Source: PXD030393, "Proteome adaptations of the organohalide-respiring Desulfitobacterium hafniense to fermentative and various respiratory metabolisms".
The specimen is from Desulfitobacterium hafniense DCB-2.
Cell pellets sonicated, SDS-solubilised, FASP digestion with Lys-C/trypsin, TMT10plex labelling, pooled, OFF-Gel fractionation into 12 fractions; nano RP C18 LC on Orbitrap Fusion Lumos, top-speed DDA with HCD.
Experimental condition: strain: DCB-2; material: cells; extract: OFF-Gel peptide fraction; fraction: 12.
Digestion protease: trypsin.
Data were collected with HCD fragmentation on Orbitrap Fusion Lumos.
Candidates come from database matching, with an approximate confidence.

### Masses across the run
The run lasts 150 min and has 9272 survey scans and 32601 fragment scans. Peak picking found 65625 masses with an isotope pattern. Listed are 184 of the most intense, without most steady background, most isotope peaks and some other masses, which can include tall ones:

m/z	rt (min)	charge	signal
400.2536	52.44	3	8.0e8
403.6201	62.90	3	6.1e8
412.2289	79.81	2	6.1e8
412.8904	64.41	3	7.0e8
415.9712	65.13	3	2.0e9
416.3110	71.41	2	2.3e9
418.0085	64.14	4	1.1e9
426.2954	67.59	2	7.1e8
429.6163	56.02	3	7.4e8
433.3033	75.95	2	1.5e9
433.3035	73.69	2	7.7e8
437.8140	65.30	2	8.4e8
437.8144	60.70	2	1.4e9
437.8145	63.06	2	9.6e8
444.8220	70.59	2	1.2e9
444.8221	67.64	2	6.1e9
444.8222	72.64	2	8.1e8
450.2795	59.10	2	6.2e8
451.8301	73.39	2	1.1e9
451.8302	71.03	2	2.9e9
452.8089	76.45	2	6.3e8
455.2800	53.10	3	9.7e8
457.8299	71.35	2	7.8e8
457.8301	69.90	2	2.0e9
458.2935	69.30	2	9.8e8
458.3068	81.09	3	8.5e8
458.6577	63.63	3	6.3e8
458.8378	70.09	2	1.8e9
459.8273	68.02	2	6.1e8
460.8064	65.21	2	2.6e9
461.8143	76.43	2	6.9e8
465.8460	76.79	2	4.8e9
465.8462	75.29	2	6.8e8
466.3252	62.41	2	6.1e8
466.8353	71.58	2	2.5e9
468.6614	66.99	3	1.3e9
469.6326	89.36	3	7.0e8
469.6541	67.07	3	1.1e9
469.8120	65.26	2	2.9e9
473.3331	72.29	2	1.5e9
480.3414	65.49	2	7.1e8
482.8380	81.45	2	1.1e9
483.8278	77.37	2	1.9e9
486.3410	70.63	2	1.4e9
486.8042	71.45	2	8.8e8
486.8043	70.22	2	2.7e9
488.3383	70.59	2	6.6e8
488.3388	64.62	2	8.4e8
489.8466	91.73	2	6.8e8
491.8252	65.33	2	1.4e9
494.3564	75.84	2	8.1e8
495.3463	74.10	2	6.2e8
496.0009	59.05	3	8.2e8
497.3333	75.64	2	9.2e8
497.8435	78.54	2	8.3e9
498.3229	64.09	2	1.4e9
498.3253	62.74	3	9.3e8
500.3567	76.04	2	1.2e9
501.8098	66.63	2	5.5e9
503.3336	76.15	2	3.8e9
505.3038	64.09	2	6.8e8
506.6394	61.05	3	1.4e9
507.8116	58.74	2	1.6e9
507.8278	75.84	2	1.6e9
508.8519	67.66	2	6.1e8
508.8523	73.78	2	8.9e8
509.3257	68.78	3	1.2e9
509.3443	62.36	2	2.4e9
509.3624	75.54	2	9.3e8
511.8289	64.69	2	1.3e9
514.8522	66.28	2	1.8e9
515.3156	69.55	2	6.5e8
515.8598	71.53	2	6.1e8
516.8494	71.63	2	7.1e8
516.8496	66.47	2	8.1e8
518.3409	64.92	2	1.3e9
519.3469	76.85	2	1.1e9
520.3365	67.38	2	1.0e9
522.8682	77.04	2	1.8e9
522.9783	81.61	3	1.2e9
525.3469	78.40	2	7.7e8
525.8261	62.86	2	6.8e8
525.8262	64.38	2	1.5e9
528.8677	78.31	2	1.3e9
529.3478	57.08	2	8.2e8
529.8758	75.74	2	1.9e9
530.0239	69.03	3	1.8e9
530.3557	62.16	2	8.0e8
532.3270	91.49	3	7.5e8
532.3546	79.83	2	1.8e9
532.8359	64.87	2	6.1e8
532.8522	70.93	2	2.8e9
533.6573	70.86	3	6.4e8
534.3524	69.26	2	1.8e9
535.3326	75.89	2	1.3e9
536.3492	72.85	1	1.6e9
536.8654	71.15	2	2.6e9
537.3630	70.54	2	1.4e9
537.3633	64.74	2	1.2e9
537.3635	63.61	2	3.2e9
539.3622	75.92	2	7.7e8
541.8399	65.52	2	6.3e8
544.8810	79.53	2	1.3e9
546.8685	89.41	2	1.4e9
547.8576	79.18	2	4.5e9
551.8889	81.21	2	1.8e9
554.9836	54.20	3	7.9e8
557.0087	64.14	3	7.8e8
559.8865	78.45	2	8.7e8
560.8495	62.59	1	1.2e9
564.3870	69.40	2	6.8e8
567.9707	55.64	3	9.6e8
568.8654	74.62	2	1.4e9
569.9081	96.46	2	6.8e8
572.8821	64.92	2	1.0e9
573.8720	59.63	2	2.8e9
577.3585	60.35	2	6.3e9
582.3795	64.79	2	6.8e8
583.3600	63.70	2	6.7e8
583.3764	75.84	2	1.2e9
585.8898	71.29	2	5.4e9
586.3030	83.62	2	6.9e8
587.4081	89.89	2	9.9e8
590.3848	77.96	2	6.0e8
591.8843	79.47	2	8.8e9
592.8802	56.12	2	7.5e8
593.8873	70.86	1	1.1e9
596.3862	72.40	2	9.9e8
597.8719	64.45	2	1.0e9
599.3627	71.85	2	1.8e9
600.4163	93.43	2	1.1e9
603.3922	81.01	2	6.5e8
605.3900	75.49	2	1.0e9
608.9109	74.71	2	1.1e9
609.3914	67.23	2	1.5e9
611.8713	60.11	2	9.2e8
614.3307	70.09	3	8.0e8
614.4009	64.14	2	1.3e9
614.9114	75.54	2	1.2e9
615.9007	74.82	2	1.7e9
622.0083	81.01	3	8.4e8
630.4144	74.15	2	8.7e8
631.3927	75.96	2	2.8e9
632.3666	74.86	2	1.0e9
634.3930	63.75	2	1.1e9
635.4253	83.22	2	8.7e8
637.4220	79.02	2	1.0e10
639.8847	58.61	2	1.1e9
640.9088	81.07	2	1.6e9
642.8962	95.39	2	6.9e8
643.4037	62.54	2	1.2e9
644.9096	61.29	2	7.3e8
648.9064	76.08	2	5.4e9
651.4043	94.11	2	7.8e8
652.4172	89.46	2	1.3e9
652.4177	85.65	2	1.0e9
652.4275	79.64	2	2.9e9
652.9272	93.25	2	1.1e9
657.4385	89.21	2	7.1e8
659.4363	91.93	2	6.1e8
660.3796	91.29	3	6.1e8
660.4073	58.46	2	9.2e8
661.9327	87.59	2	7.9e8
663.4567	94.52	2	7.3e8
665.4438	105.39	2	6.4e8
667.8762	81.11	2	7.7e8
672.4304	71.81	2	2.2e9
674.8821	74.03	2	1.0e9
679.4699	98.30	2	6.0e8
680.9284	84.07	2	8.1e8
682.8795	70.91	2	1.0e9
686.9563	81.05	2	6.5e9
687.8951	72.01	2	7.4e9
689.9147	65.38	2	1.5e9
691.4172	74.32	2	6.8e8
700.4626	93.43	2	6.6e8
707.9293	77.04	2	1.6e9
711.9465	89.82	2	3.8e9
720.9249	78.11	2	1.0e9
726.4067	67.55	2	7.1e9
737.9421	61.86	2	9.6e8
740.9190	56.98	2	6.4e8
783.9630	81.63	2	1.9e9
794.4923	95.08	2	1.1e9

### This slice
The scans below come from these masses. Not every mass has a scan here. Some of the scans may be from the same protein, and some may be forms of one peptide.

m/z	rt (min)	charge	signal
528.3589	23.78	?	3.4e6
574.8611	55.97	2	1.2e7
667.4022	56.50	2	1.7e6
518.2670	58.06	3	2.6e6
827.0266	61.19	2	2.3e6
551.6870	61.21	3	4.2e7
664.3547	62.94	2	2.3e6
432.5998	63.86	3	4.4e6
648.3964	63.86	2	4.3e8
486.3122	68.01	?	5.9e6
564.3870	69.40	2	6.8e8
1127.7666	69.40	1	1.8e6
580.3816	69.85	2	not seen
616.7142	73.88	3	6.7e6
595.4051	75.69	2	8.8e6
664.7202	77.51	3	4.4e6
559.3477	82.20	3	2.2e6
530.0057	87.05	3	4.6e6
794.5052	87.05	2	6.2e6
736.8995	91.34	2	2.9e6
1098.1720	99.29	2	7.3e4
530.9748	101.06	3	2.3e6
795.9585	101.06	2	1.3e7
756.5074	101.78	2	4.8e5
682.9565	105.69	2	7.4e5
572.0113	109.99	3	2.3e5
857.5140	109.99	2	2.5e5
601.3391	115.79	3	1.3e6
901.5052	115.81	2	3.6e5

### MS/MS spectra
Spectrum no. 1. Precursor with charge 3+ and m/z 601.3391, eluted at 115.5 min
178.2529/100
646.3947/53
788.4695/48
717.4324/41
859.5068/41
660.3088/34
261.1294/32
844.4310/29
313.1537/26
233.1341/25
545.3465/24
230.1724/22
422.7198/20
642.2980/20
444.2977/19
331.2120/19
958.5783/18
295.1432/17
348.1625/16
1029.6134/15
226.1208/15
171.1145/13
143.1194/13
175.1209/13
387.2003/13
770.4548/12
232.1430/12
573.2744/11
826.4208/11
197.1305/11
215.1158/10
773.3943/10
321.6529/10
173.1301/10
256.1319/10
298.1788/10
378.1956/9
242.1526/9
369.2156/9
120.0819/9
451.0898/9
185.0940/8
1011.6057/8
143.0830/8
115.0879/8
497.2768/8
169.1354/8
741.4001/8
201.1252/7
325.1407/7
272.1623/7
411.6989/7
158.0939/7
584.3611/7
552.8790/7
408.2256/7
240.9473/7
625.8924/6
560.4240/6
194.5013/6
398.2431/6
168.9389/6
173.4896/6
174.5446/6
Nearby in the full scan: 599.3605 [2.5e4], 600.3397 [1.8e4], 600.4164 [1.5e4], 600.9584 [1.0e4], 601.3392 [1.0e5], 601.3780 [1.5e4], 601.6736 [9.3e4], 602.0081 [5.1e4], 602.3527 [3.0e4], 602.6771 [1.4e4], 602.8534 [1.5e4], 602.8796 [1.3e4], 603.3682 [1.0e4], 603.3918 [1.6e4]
Sequences that fit:
#1 M(+15.99)ISPQSIAVAAATTLVGR, 0.99
Peak assignments: y6 (646.3947), y8 (788.4695), y7 (717.4324), y9 (859.5068), b6 (660.3088), b2 (261.1294), b8 (844.4310), SPQ internal (313.1537), a2 (233.1341), y5 (545.3465), b6-H2O (642.2980), y4 (444.2977), y3 (331.2120), y10 (958.5783), SPQ-H2O internal (295.1432), b3 (348.1625), y11 (1029.6134), PQ internal (226.1208), AV internal (171.1145), AV-CO internal (143.1194), y1 (175.1209), y8-H2O (770.4548), y2 (232.1430), b5 (573.2744), b8-H2O (826.4208), b2-CH4SO (197.1305), y2-NH3 (215.1158), b7 (773.3943), IS-CO internal (173.1301), ISP internal (298.1788), AVA internal (242.1526), SP internal (185.0940), y11-H2O (1011.6057), AA internal (143.0830), AA-CO internal (115.0879), PQSIA internal (497.2768), IS internal (201.1252), SIA internal (272.1623), y1-NH3 (158.0939)

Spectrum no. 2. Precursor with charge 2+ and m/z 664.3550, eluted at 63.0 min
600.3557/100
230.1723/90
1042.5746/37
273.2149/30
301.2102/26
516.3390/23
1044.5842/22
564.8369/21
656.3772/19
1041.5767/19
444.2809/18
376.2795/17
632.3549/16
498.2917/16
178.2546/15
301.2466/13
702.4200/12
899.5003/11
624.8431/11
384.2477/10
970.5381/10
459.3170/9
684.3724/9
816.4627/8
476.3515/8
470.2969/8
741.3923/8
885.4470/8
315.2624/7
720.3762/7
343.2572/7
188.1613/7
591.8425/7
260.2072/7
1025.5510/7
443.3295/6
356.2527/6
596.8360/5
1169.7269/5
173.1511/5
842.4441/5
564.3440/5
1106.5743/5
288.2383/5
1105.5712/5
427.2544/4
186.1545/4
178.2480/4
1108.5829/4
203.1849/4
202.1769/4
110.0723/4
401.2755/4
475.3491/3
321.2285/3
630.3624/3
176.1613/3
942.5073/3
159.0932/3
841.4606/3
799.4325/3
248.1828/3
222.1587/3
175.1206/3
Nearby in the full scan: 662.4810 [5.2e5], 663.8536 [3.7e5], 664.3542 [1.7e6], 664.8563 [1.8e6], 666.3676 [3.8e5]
Sequences that fit: unassigned

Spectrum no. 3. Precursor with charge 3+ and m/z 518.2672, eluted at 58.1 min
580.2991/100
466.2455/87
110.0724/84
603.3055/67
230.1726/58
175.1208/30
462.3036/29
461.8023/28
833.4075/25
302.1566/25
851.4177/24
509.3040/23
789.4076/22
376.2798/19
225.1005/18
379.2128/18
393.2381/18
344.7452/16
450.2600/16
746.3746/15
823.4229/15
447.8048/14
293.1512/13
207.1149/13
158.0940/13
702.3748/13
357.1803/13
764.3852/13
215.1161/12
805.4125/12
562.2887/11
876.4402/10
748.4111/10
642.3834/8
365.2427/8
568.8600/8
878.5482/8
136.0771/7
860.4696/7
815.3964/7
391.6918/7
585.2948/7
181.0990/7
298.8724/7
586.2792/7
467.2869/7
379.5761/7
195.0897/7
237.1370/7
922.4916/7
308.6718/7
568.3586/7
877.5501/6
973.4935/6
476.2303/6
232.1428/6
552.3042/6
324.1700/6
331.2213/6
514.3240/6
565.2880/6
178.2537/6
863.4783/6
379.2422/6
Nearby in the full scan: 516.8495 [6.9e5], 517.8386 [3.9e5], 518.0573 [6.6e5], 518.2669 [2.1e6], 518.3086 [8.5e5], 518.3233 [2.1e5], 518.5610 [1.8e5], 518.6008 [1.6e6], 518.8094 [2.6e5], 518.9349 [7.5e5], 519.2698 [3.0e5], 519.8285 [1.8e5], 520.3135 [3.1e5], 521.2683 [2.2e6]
Sequences that fit: unassigned

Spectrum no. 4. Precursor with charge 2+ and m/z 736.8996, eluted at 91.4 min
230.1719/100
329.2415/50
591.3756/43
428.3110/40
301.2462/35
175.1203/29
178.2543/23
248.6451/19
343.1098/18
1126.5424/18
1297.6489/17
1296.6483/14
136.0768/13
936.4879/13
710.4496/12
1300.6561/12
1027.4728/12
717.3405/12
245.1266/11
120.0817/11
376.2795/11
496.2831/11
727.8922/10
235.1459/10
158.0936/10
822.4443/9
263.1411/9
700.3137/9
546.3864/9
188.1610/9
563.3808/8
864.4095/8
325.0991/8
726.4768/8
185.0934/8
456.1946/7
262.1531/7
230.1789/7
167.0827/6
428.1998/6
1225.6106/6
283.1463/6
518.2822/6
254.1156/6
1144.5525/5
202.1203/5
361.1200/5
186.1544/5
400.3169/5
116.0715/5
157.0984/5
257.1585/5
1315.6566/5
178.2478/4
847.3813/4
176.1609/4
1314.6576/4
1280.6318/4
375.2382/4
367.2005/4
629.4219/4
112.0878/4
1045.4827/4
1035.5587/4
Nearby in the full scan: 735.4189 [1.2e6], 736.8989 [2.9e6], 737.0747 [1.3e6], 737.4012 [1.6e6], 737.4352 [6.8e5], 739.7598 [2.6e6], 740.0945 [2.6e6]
Sequences that fit:
#1 (+229.16)-VVYFP(+15.99)SC(+57.02)ISR, 0.75
Peak assignments: tag ion (230.1719), b1 (329.2415), b3 (591.3756), b2 (428.3110), a1 (301.2462), y1 (175.1203), P(+15.99)SC(+57.02)-H2O internal (343.1098), y9-H2O (1126.5424), Imm-Y (136.0768), y8-H2O (1027.4728), y6-H2O (717.3405), y2-NH3 (245.1266), Imm-F (120.0817), prec-H2O++ (727.8922), VY-CO internal (235.1459), y1-NH3 (158.0936), VY internal (263.1411), a3 (563.3808), y7-H2O (864.4095), y2 (262.1531), y9 (1144.5525), P(+15.99)SC(+57.02) internal (361.1200), a2 (400.3169), y3 (375.2382), Imm-R-NH3 (112.0878), y8 (1045.4827)

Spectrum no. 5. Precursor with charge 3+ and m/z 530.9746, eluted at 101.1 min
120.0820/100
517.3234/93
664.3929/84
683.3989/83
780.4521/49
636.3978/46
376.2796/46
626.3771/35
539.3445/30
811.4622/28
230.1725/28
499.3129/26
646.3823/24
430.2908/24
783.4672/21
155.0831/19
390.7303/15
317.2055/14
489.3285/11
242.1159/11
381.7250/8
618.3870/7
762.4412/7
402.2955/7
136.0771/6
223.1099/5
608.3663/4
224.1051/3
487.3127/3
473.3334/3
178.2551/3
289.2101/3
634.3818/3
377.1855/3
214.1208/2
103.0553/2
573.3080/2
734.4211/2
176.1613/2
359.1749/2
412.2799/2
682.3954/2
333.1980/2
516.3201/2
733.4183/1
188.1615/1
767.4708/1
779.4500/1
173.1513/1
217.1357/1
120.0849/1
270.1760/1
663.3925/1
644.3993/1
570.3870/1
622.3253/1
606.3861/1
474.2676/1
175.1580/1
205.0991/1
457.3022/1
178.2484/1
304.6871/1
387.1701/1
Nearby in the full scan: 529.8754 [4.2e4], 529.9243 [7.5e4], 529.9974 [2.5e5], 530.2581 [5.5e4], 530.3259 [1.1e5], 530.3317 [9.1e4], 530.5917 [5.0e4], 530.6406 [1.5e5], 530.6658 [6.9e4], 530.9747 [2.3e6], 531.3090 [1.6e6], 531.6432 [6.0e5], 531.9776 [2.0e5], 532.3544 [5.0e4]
Sequences that fit:
#1 (+229.16)-SLSFFPGSYK(+229.16), 0.99
Peak assignments: Imm-F (120.0820), b3 (517.3234), b4 (664.3929), y4 (683.3989), y5 (780.4521), a4 (636.3978), y1 (376.2796), y3 (626.3771), y2 (539.3445), b5 (811.4622), tag ion (230.1725), b3-H2O (499.3129), b4-H2O (646.3823), b2 (430.2908), a5 (783.4672), PG internal (155.0831), y5++ (390.7303), b1 (317.2055), a3 (489.3285), PGS internal (242.1159), y5-H2O++ (381.7250), y5-H2O (762.4412), a2 (402.2955), Imm-Y (136.0771), y3-H2O (608.3663), PGS-H2O internal (224.1051), a1 (289.2101), b2-H2O (412.2799), y4-H2O++ (333.1980), y2++ (270.1760), y3-H2O++ (304.6871)

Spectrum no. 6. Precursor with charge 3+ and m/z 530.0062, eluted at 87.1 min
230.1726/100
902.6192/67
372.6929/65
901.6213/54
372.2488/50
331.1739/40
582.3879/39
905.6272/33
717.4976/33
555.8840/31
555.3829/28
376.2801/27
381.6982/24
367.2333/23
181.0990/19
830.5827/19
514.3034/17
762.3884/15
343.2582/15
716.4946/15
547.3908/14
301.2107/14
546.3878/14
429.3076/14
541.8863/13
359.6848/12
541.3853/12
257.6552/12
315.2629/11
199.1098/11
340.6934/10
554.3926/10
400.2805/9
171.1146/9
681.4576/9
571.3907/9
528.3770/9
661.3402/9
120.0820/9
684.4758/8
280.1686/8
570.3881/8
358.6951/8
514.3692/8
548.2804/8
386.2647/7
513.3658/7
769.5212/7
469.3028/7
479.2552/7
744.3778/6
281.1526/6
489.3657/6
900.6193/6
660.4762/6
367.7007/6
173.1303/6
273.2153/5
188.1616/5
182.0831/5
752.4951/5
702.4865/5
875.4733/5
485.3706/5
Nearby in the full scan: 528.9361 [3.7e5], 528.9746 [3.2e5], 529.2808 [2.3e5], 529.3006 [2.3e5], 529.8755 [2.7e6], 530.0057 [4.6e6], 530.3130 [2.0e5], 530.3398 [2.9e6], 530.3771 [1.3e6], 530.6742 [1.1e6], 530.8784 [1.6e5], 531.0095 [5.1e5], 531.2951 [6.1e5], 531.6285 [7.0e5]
Sequences that fit:
#1 (+229.16)-AAPIVAK(+229.16)PTVY, 0.99
Peak assignments: tag ion (230.1726), b2 (372.2488), b4 (582.3879), b7++ M+1 (555.8840), b7++ (555.3829), b1 (301.2107), a4 (554.3926), b5 (681.4576), b3 (469.3028), y4 (479.2552), y2 (281.1526), a1 (273.2153), y1 (182.0831), b6 (752.4951)

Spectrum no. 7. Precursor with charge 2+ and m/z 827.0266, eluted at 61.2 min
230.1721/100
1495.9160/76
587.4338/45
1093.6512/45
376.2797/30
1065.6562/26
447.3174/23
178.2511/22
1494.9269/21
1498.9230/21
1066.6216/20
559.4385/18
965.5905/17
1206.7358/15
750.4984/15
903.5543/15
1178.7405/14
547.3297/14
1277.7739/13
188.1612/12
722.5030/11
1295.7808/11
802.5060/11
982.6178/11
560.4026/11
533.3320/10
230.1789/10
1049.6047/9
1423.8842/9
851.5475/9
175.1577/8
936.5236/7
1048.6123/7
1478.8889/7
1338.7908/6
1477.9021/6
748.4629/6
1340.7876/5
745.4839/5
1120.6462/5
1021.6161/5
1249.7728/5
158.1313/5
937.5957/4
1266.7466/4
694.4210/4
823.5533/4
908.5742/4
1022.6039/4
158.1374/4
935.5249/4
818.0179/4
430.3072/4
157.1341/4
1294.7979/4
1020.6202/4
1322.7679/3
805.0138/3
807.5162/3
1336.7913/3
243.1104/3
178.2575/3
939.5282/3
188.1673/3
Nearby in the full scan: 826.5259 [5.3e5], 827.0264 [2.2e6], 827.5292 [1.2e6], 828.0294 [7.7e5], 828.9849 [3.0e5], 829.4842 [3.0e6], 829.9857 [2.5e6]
Sequences that fit:
#1 (+229.16)-K(+229.16)YTGGQIAK(+229.16), 0.99
Peak assignments: tag ion (230.1721), b1 (587.4338), b6 (1093.6512), y1 (376.2797), a6 (1065.6562), y2 (447.3174), y8 (1066.6216), a1 (559.4385), b5 (965.5905), b7 (1206.7358), b2 (750.4984), y7 (903.5543), a7 (1178.7405), b6++ (547.3297), b8 (1277.7739), a2 (722.5030), y6 (802.5060), y3 (560.4026), b3 (851.5475), y8-H2O (1048.6123), y5 (745.4839), a8 (1249.7728), a5 (937.5957), a3 (823.5533), b4 (908.5742), prec-H2O++ (818.0179), GGQ internal (243.1104)

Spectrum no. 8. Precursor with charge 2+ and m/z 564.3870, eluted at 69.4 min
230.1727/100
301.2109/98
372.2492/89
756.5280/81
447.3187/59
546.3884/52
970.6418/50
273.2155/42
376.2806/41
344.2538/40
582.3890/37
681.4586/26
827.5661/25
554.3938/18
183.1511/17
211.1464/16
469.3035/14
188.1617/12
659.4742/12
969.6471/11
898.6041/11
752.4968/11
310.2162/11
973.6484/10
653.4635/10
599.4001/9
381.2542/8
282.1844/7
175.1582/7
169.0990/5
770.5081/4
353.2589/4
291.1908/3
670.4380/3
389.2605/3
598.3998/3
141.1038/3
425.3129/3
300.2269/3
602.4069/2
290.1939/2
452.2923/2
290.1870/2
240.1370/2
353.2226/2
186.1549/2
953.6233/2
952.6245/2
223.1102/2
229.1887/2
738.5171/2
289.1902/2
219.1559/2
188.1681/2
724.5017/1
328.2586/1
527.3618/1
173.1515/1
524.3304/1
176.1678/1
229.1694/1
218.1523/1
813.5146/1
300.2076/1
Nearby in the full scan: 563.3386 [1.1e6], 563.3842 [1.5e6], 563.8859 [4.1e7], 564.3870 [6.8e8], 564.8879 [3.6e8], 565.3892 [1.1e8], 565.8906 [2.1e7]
Compared with scan 6, this peptide measures about 460.24 Da lighter. Recurring here: that scan's b1, b2, b3, b4, b5 and b6.
Sequences that fit:
#1 (+229.16)-AAPIVAK(+229.16), 0.99
Peak assignments: tag ion (230.1727), b1 (301.2109), b2 (372.2492), y5 (756.5280), y2 (447.3187), y3 (546.3884), a1 (273.2155), y1 (376.2806), a2 (344.2538), b4 (582.3890), b5 (681.4586), y6 (827.5661), a4 (554.3938), PI-CO internal (183.1511), PI internal (211.1464), b3 (469.3035), y4 (659.4742), b6 (752.4968), PIV internal (310.2162), a5 (653.4635), APIV internal (381.2542), API internal (282.1844), AP internal (169.0990), AP-CO internal (141.1038), a6 (724.5017)

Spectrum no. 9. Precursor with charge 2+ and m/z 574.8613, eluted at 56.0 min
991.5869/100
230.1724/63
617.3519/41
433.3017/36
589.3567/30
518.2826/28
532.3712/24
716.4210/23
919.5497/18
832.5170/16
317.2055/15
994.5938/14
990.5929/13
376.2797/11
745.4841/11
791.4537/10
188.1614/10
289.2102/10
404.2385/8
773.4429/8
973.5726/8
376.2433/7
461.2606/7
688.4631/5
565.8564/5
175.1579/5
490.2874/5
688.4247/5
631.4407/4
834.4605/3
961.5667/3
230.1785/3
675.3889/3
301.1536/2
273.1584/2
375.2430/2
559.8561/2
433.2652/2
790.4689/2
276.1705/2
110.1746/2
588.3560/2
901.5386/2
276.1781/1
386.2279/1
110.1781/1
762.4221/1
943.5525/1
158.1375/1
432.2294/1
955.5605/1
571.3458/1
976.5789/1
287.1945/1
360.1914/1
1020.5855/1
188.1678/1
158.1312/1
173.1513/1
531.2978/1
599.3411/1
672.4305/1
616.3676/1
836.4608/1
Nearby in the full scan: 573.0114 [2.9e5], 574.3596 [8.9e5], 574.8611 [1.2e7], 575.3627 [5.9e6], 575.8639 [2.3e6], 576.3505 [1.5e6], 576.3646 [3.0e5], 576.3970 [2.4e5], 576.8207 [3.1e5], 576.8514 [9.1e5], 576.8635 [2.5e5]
Sequences that fit:
#1 (+229.16)-SSGGVVGK(+229.16), 0.99
Peak assignments: tag ion (230.1724), b5 (617.3519), y2 (433.3017), a5 (589.3567), b4 (518.2826), y3 (532.3712), b6 (716.4210), y7 (832.5170), b1 (317.2055), y1 (376.2797), y6 (745.4841), a1 (289.2102), b2 (404.2385), b7 (773.4429), a2 (376.2433), b3 (461.2606), y5 (688.4631), prec-H2O++ (565.8564), a4 (490.2874), a6 (688.4247), y4 (631.4407), SGGV internal (301.1536), a3 (433.2652), b2-H2O (386.2279), b5-H2O (599.3411)

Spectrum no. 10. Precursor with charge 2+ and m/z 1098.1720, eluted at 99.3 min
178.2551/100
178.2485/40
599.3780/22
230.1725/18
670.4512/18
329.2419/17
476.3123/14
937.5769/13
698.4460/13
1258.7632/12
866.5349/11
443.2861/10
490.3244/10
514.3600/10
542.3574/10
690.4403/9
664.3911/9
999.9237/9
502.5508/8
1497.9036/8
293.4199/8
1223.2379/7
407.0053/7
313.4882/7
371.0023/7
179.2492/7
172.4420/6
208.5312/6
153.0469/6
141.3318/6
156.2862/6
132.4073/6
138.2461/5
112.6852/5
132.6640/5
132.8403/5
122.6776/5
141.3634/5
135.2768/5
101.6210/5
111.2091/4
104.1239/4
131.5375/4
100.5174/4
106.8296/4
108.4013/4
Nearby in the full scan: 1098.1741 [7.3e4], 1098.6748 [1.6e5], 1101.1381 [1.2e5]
Sequences that fit:
#1 (+229.16)-VGGVGVPAAPSITAVTVNK(+229.16), 0.99
Peak assignments: b5 (599.3780), tag ion (230.1725), a6 (670.4512), b1 (329.2419), b9 (937.5769), b6 (698.4460), y10 (1258.7632), b8 (866.5349), b3 (443.2861), y2 (490.3244), a4 (514.3600), b4 (542.3574), y4 (690.4403), y13 (1497.9036)

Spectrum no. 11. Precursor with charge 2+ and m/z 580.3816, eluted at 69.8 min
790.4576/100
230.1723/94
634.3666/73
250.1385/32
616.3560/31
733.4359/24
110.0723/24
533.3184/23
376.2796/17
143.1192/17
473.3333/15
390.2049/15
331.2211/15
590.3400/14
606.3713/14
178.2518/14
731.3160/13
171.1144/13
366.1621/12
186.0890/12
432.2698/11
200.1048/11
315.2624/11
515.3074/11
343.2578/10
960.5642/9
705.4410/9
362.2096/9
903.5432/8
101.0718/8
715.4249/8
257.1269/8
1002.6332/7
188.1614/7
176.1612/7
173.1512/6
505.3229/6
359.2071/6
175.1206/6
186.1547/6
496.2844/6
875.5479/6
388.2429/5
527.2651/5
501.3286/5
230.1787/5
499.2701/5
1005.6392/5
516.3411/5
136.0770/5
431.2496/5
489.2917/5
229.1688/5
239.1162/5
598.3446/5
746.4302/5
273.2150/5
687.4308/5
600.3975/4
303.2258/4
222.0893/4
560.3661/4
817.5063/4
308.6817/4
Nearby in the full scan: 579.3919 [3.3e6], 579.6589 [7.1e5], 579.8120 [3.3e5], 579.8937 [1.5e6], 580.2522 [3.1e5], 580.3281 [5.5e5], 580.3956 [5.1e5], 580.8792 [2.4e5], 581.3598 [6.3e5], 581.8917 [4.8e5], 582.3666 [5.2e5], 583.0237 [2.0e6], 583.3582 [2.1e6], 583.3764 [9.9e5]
Sequences that fit:
#1 (+229.16)-LTGVSPK(+229.16), 0.70
Peak assignments: tag ion (230.1723), y1 (376.2796), y2 (473.3333), a1 (315.2624), b1 (343.2578), b3 (501.3286), b5 (687.4308), b4 (600.3975), y3 (560.3661), y6 (817.5063)

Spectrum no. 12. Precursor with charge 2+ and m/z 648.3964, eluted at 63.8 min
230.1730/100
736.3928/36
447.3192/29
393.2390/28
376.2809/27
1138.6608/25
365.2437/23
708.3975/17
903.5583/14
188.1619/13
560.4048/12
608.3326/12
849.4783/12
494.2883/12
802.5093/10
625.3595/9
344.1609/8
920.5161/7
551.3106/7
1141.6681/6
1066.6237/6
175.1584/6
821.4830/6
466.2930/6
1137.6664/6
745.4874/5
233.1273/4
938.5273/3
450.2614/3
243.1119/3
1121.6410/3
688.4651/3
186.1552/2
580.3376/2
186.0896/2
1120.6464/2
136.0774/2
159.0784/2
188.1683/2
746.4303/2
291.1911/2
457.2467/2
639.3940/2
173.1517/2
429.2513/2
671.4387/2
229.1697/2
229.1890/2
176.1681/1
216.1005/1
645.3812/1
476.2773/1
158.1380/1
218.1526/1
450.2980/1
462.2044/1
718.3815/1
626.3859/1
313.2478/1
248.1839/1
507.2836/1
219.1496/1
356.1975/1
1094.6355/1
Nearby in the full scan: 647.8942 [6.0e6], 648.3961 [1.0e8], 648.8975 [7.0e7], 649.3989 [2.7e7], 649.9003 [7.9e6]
Relative to scan 7, this peptide measures about 357.26 Da lighter. Shared peaks include scan 7's y1, y2, y3, y5, y6 and y7. Moved by the same mass: that scan's b2 to 393.2390 (b1 here), b3 to 494.2883 (b2 here), b4 to 551.3106 (b3 here), b5 to 608.3326 (b4 here), b6 to 736.3928 (b5 here).
Sequences that fit:
#1 (+229.16)-YTGGQIAK(+229.16), 0.99
Peak assignments: tag ion (230.1730), b5 (736.3928), y2 (447.3192), b1 (393.2390), y1 (376.2809), a1 (365.2437), a5 (708.3975), y7 (903.5583), y3 (560.4048), b4 (608.3326), b6 (849.4783), b2 (494.2883), y6 (802.5093), TGGQ internal (344.1609), b7 (920.5161), b3 (551.3106), a6 (821.4830), a2 (466.2930), y5 (745.4874), GGQ internal (243.1119), y4 (688.4651), a4 (580.3376), GQ internal (186.0896), Imm-Y (136.0774), TG internal (159.0784), prec-H2O++ (639.3940), y4-NH3 (671.4387), TGG internal (216.1005), b2-H2O (476.2773), b5-H2O (718.3815), GGQI internal (356.1975)

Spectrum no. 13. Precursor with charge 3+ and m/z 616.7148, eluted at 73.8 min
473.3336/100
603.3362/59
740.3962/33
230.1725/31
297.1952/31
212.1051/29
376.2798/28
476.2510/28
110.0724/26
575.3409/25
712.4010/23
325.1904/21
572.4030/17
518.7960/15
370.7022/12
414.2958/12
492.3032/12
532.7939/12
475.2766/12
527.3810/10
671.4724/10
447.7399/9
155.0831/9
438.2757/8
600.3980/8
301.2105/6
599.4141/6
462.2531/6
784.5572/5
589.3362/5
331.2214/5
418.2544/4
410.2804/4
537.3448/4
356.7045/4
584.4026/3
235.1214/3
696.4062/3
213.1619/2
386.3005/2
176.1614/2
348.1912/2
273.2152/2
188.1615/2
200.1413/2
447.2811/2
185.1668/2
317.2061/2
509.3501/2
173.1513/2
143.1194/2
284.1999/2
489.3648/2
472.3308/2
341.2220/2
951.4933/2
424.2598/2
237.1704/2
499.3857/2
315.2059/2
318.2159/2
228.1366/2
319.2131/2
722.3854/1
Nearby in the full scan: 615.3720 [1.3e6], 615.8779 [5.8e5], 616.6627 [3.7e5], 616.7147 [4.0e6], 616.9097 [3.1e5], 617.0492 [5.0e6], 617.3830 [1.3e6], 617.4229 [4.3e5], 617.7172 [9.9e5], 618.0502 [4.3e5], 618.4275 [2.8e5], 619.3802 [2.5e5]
Sequences that fit:
#1 (+229.16)-TSGQHPGGIIVVPK(+229.16), 0.99
Peak assignments: y2 (473.3336), b4 (603.3362), b5 (740.3962), tag ion (230.1725), PGG internal (212.1051), y1 (376.2798), b8++ (476.2510), Imm-H (110.0724), a4 (575.3409), a5 (712.4010), PGGI internal (325.1904), y3 (572.4030), b5++ (370.7022), b9++ (532.7939), b3 (475.2766), y4 (671.4724), b7++ (447.7399), PG internal (155.0831), PGGII internal (438.2757), y5 (784.5572), b10++ (589.3362), b1 (331.2214), b2 (418.2544), PGGIIV internal (537.3448), HP internal (235.1214), IV internal (213.1619), a3 (447.2811), IV-CO internal (185.1668), GII internal (284.1999), GGII internal (341.2220), b8 (951.4933), y2++ (237.1704), GGI internal (228.1366), b5-H2O (722.3854)

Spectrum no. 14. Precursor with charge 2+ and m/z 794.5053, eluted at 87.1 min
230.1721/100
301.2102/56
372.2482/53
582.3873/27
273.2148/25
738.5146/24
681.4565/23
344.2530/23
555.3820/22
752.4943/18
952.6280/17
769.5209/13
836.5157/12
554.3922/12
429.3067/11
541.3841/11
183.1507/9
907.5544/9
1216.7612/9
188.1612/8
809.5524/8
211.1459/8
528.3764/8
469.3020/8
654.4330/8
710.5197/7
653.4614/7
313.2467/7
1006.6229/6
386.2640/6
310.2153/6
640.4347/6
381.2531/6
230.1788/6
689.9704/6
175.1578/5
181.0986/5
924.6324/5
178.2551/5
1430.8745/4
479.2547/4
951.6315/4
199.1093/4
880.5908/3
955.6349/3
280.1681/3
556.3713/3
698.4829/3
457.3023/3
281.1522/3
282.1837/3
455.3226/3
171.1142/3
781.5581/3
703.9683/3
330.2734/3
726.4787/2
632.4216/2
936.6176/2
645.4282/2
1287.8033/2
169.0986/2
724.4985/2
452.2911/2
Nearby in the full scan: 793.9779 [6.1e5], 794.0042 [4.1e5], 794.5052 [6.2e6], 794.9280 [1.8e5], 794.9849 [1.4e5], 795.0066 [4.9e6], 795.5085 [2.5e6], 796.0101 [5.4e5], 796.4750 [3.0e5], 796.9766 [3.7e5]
Same neutral mass as scan 6, at another charge and at about the same time. The peaks in common include scan 6's b2, b3, b4, b5, b6, b7++, y2 and y4.
Sequences that fit:
#1 (+229.16)-AAPIVAK(+229.16)PTVY, 0.99
Peak assignments: tag ion (230.1721), b1 (301.2102), b2 (372.2482), b4 (582.3873), a1 (273.2148), PIVAK(+229.16) internal (738.5146), b5 (681.4565), a2 (344.2530), b7++ (555.3820), b6 (752.4943), y5 (836.5157), a4 (554.3922), AK(+229.16) internal (429.3067), PI-CO internal (183.1507), y6 (907.5544), y9 (1216.7612), PI internal (211.1459), VAK(+229.16) internal (528.3764), b3 (469.3020), b9++ (654.4330), a5 (653.4614), y7 (1006.6229), PIV internal (310.2153), APIV internal (381.2531), PT-H2O internal (181.0986), y4 (479.2547), PT internal (199.1093), K(+229.16)PT internal (556.3713), y2 (281.1522), API internal (282.1837), K(+229.16)P internal (455.3226), VA internal (171.1142), b10++ (703.9683), b9-H2O++ (645.4282), y10 (1287.8033), AP internal (169.0986), a6 (724.4985)

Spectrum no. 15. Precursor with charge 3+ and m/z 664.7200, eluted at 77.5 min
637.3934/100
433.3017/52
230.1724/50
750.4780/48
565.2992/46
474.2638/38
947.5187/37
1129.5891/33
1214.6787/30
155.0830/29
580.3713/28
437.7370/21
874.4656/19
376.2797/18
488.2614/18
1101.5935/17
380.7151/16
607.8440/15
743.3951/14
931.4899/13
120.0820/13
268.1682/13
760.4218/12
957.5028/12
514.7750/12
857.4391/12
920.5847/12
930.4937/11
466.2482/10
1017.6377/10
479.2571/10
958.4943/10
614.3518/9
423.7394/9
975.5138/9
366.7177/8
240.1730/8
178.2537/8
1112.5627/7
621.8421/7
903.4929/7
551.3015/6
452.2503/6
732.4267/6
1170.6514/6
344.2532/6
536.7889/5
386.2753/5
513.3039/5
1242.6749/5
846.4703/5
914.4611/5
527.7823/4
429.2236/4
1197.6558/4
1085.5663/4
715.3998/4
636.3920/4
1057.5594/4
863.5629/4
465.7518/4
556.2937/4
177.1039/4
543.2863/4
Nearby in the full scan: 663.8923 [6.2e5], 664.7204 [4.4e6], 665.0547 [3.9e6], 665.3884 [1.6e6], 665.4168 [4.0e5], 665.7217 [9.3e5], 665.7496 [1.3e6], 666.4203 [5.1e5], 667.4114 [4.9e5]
Sequences that fit:
#1 (+229.16)-RSGTENTPGIIGFGK(+229.16), 0.99
Peak assignments: y4 (637.3934), y2 (433.3017), tag ion (230.1724), y5 (750.4780), b9++ (565.2992), a7 (947.5187), b9 (1129.5891), a10 (1214.6787), PG internal (155.0830), y3 (580.3713), b6++ (437.7370), b6 (874.4656), y1 (376.2797), b7++ (488.2614), a9 (1101.5935), b5++ (380.7151), b5-NH3 (743.3951), Imm-F (120.0820), PGI internal (268.1682), b5 (760.4218), b7-H2O (957.5028), b6-NH3 (857.4391), y7 (920.5847), y8 (1017.6377), b7-H2O++ (479.2571), b7-NH3 (958.4943), b4-NH3 (614.3518), b7 (975.5138), b9-NH3 (1112.5627), b10++ (621.8421), a5 (732.4267), b8++ (536.7889), b1 (386.2753), b3-NH3 (513.3039), b10 (1242.6749), a6 (846.4703), b8-H2O++ (527.7823), b6-NH3++ (429.2236), y6 (863.5629), b9-H2O++ (556.2937)

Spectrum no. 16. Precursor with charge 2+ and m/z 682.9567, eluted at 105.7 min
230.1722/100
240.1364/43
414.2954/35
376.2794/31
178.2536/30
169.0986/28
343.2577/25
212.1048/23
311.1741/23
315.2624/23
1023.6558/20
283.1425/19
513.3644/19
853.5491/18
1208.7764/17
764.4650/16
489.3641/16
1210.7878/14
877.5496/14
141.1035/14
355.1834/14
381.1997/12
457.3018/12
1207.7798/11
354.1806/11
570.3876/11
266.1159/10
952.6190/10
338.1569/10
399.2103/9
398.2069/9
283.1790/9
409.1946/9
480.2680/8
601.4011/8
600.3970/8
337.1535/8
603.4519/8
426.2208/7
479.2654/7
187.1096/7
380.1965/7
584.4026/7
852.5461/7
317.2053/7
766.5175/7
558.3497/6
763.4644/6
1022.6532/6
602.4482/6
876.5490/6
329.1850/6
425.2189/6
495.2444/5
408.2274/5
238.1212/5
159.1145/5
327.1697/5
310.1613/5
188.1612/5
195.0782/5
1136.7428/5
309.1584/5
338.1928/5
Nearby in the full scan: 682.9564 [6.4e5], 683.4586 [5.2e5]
Sequences that fit:
#1 (+229.16)-IAVSYLLK(+229.16), 0.99
Peak assignments: tag ion (230.1722), b2 (414.2954), y1 (376.2794), b1 (343.2577), a1 (315.2624), b3 (513.3644), y2 (489.3641), b4 (600.3970), y5 (852.5461), b5 (763.4644), y7 (1022.6532), y3 (602.4482), b6 (876.5490)

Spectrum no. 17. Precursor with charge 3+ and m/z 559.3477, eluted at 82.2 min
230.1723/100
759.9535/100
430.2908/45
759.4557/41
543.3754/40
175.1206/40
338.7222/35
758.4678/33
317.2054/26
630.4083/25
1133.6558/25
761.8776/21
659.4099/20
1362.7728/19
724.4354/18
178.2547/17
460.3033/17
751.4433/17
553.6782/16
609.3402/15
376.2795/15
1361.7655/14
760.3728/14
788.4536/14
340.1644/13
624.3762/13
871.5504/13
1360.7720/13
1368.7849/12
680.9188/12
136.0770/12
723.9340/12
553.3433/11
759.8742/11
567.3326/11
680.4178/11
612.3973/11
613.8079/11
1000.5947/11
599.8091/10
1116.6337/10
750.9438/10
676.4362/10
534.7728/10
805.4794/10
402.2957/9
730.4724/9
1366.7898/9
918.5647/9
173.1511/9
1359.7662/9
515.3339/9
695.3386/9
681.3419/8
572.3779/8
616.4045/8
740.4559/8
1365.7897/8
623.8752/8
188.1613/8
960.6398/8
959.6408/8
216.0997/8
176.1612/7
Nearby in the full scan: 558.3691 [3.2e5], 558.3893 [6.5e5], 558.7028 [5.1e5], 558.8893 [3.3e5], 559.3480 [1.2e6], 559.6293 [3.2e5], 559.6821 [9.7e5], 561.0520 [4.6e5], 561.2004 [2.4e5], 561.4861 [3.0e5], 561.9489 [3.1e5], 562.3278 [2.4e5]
Sequences that fit:
#1 (+229.16)-SLISQLESGK(+229.16)R, 0.99
Peak assignments: tag ion (230.1723), b2 (430.2908), b3 (543.3754), y1 (175.1206), y4++ (338.7222), b5 (758.4678), b1 (317.2054), b4 (630.4083), y8 (1133.6558), y4-NH3 (659.4099), prec-H2O+++ M+1 (553.6782), y5-NH3 (788.4536), b6 (871.5504), y10++ M+1 (680.9188), prec-H2O+++ (553.3433), y8++ (567.3326), y10++ (680.4178), b4-H2O (612.3973), b7 (1000.5947), y8-NH3 (1116.6337), y4 (676.4362), y5 (805.4794), a2 (402.2957), a5 (730.4724), y6 (918.5647), y3-NH3 (572.3779), b5-H2O (740.4559), y9++ (623.8752), SQ internal (216.0997)

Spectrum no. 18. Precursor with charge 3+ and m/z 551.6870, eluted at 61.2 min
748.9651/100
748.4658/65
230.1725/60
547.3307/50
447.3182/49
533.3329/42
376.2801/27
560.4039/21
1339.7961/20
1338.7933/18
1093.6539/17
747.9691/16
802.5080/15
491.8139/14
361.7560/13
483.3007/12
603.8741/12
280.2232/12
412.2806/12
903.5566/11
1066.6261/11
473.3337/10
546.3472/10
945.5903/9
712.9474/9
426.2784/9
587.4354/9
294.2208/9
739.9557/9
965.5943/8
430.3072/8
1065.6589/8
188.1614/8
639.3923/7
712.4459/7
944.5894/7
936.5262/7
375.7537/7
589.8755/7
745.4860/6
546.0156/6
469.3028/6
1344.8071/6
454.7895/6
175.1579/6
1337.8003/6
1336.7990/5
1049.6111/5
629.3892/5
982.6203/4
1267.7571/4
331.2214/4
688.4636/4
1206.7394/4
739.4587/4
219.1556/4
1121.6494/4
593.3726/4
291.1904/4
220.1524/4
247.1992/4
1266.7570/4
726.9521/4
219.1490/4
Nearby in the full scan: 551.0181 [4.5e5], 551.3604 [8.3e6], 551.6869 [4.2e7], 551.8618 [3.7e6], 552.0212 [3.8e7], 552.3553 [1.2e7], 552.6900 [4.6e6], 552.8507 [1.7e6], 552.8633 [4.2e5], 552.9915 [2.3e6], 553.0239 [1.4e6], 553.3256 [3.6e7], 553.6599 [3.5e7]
Same neutral mass as scan 7, at another charge and at about the same time. Recurring here: that scan's b7, y1, y2, y3, y5, y6, y7 and y8.
Sequences that fit:
#1 (+229.16)-K(+229.16)YTGGQIAK(+229.16), 0.99
Peak assignments: tag ion (230.1725), b6++ (547.3307), y2 (447.3182), y1 (376.2801), y3 (560.4039), b6 (1093.6539), y6 (802.5080), b5++ (483.3007), b7++ (603.8741), y7 (903.5566), y8 (1066.6261), prec-NH3+++ M+1 (546.3472), b3++ (426.2784), b1 (587.4354), b1++ (294.2208), b5 (965.5943), a6 (1065.6589), b8++ (639.3923), b2++ (375.7537), y5 (745.4860), prec-NH3+++ (546.0156), b4++ (454.7895), y4 (688.4636), b7 (1206.7394)

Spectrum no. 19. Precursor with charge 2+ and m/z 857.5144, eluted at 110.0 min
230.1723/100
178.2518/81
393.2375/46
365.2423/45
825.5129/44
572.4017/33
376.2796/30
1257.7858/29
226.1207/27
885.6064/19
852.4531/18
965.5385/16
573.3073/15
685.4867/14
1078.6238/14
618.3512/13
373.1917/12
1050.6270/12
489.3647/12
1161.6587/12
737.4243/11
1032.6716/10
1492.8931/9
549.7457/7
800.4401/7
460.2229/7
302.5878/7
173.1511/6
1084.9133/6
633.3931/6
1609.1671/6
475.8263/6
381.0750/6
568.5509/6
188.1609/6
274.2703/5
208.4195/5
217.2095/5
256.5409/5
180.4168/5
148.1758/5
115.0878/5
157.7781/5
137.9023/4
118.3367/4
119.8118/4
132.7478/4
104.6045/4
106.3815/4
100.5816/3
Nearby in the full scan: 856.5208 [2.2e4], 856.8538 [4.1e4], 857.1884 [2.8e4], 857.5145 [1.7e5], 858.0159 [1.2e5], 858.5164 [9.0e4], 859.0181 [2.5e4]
Sequences that fit:
#1 (+229.16)-YPQFSLIM(+15.99)IK(+229.16), 0.99
Peak assignments: tag ion (230.1723), b1 (393.2375), a1 (365.2423), prec-CH4SO++ (825.5129), y3-CH4SO (572.4017), y1 (376.2796), y9-CH4SO (1257.7858), y6-CH4SO (885.6064), b5 (852.4531), b6 (965.5385), PQFSL internal (573.3073), y4-CH4SO (685.4867), b7 (1078.6238), b3 (618.3512), PQF internal (373.1917), a7 (1050.6270), y2 (489.3647), b8-CH4SO (1161.6587), y7-CH4SO (1032.6716), PQFS internal (460.2229)

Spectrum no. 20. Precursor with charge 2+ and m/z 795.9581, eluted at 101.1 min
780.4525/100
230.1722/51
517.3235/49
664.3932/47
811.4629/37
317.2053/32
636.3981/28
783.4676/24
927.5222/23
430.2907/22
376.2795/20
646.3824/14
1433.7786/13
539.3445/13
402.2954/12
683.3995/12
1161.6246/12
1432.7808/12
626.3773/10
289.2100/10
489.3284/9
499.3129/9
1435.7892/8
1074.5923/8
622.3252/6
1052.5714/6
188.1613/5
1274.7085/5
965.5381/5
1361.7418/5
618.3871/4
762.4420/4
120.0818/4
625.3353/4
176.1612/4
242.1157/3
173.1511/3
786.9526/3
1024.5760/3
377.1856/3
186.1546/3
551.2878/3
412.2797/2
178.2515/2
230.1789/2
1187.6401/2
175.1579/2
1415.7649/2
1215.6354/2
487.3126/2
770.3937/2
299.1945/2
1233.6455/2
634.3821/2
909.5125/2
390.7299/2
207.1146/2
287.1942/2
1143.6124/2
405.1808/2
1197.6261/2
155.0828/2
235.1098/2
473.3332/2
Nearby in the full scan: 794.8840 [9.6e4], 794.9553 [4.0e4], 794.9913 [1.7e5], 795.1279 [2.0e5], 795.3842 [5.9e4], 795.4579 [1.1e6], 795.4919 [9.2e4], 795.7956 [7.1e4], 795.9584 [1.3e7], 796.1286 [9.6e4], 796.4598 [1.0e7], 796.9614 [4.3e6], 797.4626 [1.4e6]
The same neutral mass as scan 5, at another charge and at about the same time. The peaks in common include scan 5's b4, b5, y1, y2, y3, y4, y5 and y5++.
Sequences that fit:
#1 (+229.16)-SLSFFPGSYK(+229.16), 0.99
Peak assignments: y5 (780.4525), tag ion (230.1722), b3 (517.3235), b4 (664.3932), b5 (811.4629), b1 (317.2053), a4 (636.3981), a5 (783.4676), y6 (927.5222), b2 (430.2907), y1 (376.2795), b4-H2O (646.3824), y2 (539.3445), a2 (402.2954), y4 (683.3995), y8 (1161.6246), y3 (626.3773), a1 (289.2100), a3 (489.3284), b3-H2O (499.3129), y7 (1074.5923), b8 (1052.5714), y9 (1274.7085), b7 (965.5381), y5-H2O (762.4420), Imm-F (120.0818), PGS internal (242.1157), prec-H2O++ (786.9526), a8 (1024.5760), b2-H2O (412.2797), a9 (1187.6401), b9 (1215.6354), y6-H2O (909.5125), y5++ (390.7299), SF-CO internal (207.1146), y8-H2O (1143.6124), PGSY internal (405.1808), b9-H2O (1197.6261), PG internal (155.0828), SF internal (235.1098)

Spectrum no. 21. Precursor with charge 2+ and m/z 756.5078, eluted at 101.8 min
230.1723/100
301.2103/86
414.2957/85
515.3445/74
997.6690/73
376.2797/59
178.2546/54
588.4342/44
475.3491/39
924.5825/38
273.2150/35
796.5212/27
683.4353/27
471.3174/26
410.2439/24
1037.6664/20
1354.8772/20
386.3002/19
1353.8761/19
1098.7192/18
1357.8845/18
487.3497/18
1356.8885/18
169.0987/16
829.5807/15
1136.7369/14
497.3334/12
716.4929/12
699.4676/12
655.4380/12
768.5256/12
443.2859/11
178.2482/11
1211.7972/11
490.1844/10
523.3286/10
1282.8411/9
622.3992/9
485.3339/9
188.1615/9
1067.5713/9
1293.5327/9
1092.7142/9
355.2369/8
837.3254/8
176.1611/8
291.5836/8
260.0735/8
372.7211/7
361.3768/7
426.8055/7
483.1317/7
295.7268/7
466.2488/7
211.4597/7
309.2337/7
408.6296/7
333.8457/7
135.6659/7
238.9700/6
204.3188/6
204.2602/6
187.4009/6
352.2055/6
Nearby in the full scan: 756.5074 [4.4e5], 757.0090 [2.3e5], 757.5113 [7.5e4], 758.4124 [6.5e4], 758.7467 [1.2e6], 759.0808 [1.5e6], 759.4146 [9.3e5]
Sequences that fit:
#1 (+229.16)-ALTPALQLVK(+229.16), 0.99
Peak assignments: tag ion (230.1723), b1 (301.2103), b2 (414.2957), b3 (515.3445), y7 (997.6690), y1 (376.2797), y3 (588.4342), y2 (475.3491), b7 (924.5825), a1 (273.2150), b6 (796.5212), b5 (683.4353), PALQ internal (410.2439), b8 (1037.6664), a2 (386.3002), y8 (1098.7192), a3 (487.3497), PA internal (169.0987), y5 (829.5807), b9 (1136.7369), b3-H2O (497.3334), y4 (716.4929), y4-NH3 (699.4676), a5 (655.4380), a6 (768.5256), y9 (1211.7972), PALQL internal (523.3286), PALQLV internal (622.3992), LQL internal (355.2369)

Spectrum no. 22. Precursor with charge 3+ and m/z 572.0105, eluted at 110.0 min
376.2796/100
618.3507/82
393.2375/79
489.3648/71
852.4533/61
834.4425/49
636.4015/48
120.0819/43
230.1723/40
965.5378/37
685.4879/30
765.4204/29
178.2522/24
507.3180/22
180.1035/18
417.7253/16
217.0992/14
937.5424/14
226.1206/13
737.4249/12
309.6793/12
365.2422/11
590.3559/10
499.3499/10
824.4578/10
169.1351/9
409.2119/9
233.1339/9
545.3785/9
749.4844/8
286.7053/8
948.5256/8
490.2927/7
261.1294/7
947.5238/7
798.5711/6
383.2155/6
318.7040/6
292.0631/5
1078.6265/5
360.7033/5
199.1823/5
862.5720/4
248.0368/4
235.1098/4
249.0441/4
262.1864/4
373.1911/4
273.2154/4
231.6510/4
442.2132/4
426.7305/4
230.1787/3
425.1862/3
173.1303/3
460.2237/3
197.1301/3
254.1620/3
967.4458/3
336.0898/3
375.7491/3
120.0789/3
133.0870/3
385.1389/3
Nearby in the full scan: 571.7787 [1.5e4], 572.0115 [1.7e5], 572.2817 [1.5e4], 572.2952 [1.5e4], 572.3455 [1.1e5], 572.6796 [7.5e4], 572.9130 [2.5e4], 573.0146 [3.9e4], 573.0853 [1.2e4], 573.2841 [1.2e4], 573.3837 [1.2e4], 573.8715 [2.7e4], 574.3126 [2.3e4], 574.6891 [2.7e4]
The same neutral mass as scan 19, in a different charge state and at about the same time. The peaks in common include scan 19's b1, b3, b5, b6, b7, y1 and y2.
Sequences that fit:
#1 (+229.16)-YPQFSLIM(+15.99)IK(+229.16), 0.99
Peak assignments: y1 (376.2796), b3 (618.3507), b1 (393.2375), y2 (489.3648), b5 (852.4533), b5-H2O (834.4425), y3 (636.4015), Imm-F (120.0819), tag ion (230.1723), b6 (965.5378), y4-CH4SO (685.4879), b4 (765.4204), FS-H2O internal (217.0992), a6 (937.5424), PQ internal (226.1206), a4 (737.4249), a1 (365.2422), a3 (590.3559), a5 (824.4578), IM(+15.99)-CO internal (233.1339), y4 (749.4844), y3-CH4SO++ (286.7053), b6-H2O M+1 (948.5256), b2 (490.2927), IM(+15.99) internal (261.1294), b6-H2O (947.5238), y5-CH4SO (798.5711), y3++ (318.7040), b7 (1078.6265), y5 (862.5720), FS internal (235.1098), PQF internal (373.1911), PQFS internal (460.2237)

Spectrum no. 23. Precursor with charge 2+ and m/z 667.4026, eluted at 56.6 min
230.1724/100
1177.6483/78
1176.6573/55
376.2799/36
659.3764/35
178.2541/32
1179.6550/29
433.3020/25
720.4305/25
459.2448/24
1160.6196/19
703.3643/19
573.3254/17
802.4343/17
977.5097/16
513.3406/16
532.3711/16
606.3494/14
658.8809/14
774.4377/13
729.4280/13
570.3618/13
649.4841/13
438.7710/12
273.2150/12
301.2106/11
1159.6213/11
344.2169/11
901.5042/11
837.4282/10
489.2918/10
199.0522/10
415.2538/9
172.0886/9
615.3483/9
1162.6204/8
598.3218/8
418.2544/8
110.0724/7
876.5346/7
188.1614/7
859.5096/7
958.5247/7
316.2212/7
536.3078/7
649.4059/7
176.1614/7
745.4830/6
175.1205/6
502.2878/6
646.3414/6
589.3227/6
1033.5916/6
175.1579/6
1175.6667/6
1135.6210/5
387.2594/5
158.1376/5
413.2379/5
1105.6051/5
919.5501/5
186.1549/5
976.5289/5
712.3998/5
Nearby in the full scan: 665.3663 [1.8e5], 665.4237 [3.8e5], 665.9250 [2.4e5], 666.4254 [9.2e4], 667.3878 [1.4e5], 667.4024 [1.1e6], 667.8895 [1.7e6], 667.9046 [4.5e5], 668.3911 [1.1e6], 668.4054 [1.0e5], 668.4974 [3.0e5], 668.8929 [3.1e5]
Relative to scan 9, the neutral mass is about 185.08 Da heavier. Recurring here: scan 9's y1, y2, y3 and y6. Moved by the same mass: that scan's b1 to 502.2878 (b3 here), b2 to 589.3227 (b4 here), b3 to 646.3414 (b5 here), b4 to 703.3643 (b6 here), b5 to 802.4343 (b7 here).
Sequences that fit:
#1 (+229.16)-ANSSGGVVGK(+229.16), 0.99
Peak assignments: tag ion (230.1724), y1 (376.2799), y2 (433.3020), b6 (703.3643), b7 (802.4343), y3 (532.3711), a7 (774.4377), a1 (273.2150), b1 (301.2106), b8 (901.5042), b2 (415.2538), b9 (958.5247), y6 (745.4830), b3 (502.2878), b5 (646.3414), b4 (589.3227), y9 (1033.5916), a2 (387.2594), y8 (919.5501)

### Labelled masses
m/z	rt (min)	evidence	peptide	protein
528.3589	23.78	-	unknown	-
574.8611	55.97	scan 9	(+229.16)-SSGGVVGK(+229.16)	L-lactate permease (B8FPJ2)
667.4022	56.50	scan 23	(+229.16)-ANSSGGVVGK(+229.16)	L-lactate permease (B8FPJ2)
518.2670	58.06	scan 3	unknown	-
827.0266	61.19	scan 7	(+229.16)-K(+229.16)YTGGQIAK(+229.16)	L-lactate permease (B8FPJ2)
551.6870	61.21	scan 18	(+229.16)-K(+229.16)YTGGQIAK(+229.16)	L-lactate permease (B8FPJ2)
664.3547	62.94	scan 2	unknown	-
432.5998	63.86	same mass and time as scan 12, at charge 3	(+229.16)-YTGGQIAK(+229.16)	L-lactate permease (B8FPJ2)
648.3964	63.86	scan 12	(+229.16)-YTGGQIAK(+229.16)	L-lactate permease (B8FPJ2)
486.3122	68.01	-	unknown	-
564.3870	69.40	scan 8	(+229.16)-AAPIVAK(+229.16)	L-lactate permease (B8FPJ2)
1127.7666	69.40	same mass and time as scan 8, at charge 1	(+229.16)-AAPIVAK(+229.16)	L-lactate permease (B8FPJ2)
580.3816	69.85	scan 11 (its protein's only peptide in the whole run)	(+229.16)-LTGVSPK(+229.16) (uncertain)	Transcriptional regulator, AraC family (B8FS00), if the peptide is right (rests on one peptide)
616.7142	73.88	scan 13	(+229.16)-TSGQHPGGIIVVPK(+229.16)	polC
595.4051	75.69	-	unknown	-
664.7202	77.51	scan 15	(+229.16)-RSGTENTPGIIGFGK(+229.16)	iscS
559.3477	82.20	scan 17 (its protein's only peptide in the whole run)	(+229.16)-SLISQLESGK(+229.16)R	Transcriptional regulator, XRE family (B8FVP4) (rests on one peptide)
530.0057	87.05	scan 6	(+229.16)-AAPIVAK(+229.16)PTVY	L-lactate permease (B8FPJ2)
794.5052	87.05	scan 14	(+229.16)-AAPIVAK(+229.16)PTVY	L-lactate permease (B8FPJ2)
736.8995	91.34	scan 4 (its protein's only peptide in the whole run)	(+229.16)-VVYFP(+15.99)SC(+57.02)ISR (uncertain)	D-lactate dehydrogenase (cytochrome) (B8G1J4), if the peptide is right (rests on one peptide)
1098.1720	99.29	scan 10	(+229.16)-VGGVGVPAAPSITAVTVNK(+229.16)	-
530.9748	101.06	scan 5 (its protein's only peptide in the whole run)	(+229.16)-SLSFFPGSYK(+229.16)	Flavin reductase like domain-containing protein (B8FV63) (rests on one peptide)
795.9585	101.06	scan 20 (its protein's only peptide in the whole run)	(+229.16)-SLSFFPGSYK(+229.16)	Flavin reductase like domain-containing protein (B8FV63) (rests on one peptide)
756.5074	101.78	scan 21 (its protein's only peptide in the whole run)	(+229.16)-ALTPALQLVK(+229.16)	Uncharacterized protein (B8FVM0) (rests on one peptide)
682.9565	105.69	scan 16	(+229.16)-IAVSYLLK(+229.16)	polC
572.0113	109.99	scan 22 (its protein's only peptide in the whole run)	(+229.16)-YPQFSLIM(+15.99)IK(+229.16)	Transcriptional regulator, Crp/Fnr family (B8FRP6) (rests on one peptide)
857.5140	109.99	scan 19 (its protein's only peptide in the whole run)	(+229.16)-YPQFSLIM(+15.99)IK(+229.16)	Transcriptional regulator, Crp/Fnr family (B8FRP6) (rests on one peptide)
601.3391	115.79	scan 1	M(+15.99)ISPQSIAVAAATTLVGR	L-lactate permease (B8FPJ2)
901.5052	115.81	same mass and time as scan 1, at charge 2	M(+15.99)ISPQSIAVAAATTLVGR	L-lactate permease (B8FPJ2)

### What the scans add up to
- Scans 1, 6, 7, 8, 9, 12, 14, 18 and 23: 7 peptides of L-lactate permease (Dhaf_3406, B8FPJ2). These scans cover residues 290-298, 344-354 and 482-509 of its 554 residues.
- Scans 13 and 16: 2 peptides of DNA polymerase III PolC-type (polC, B8FYI4). These scans cover residues 120-127 and 1041-1054 of its 1447 residues.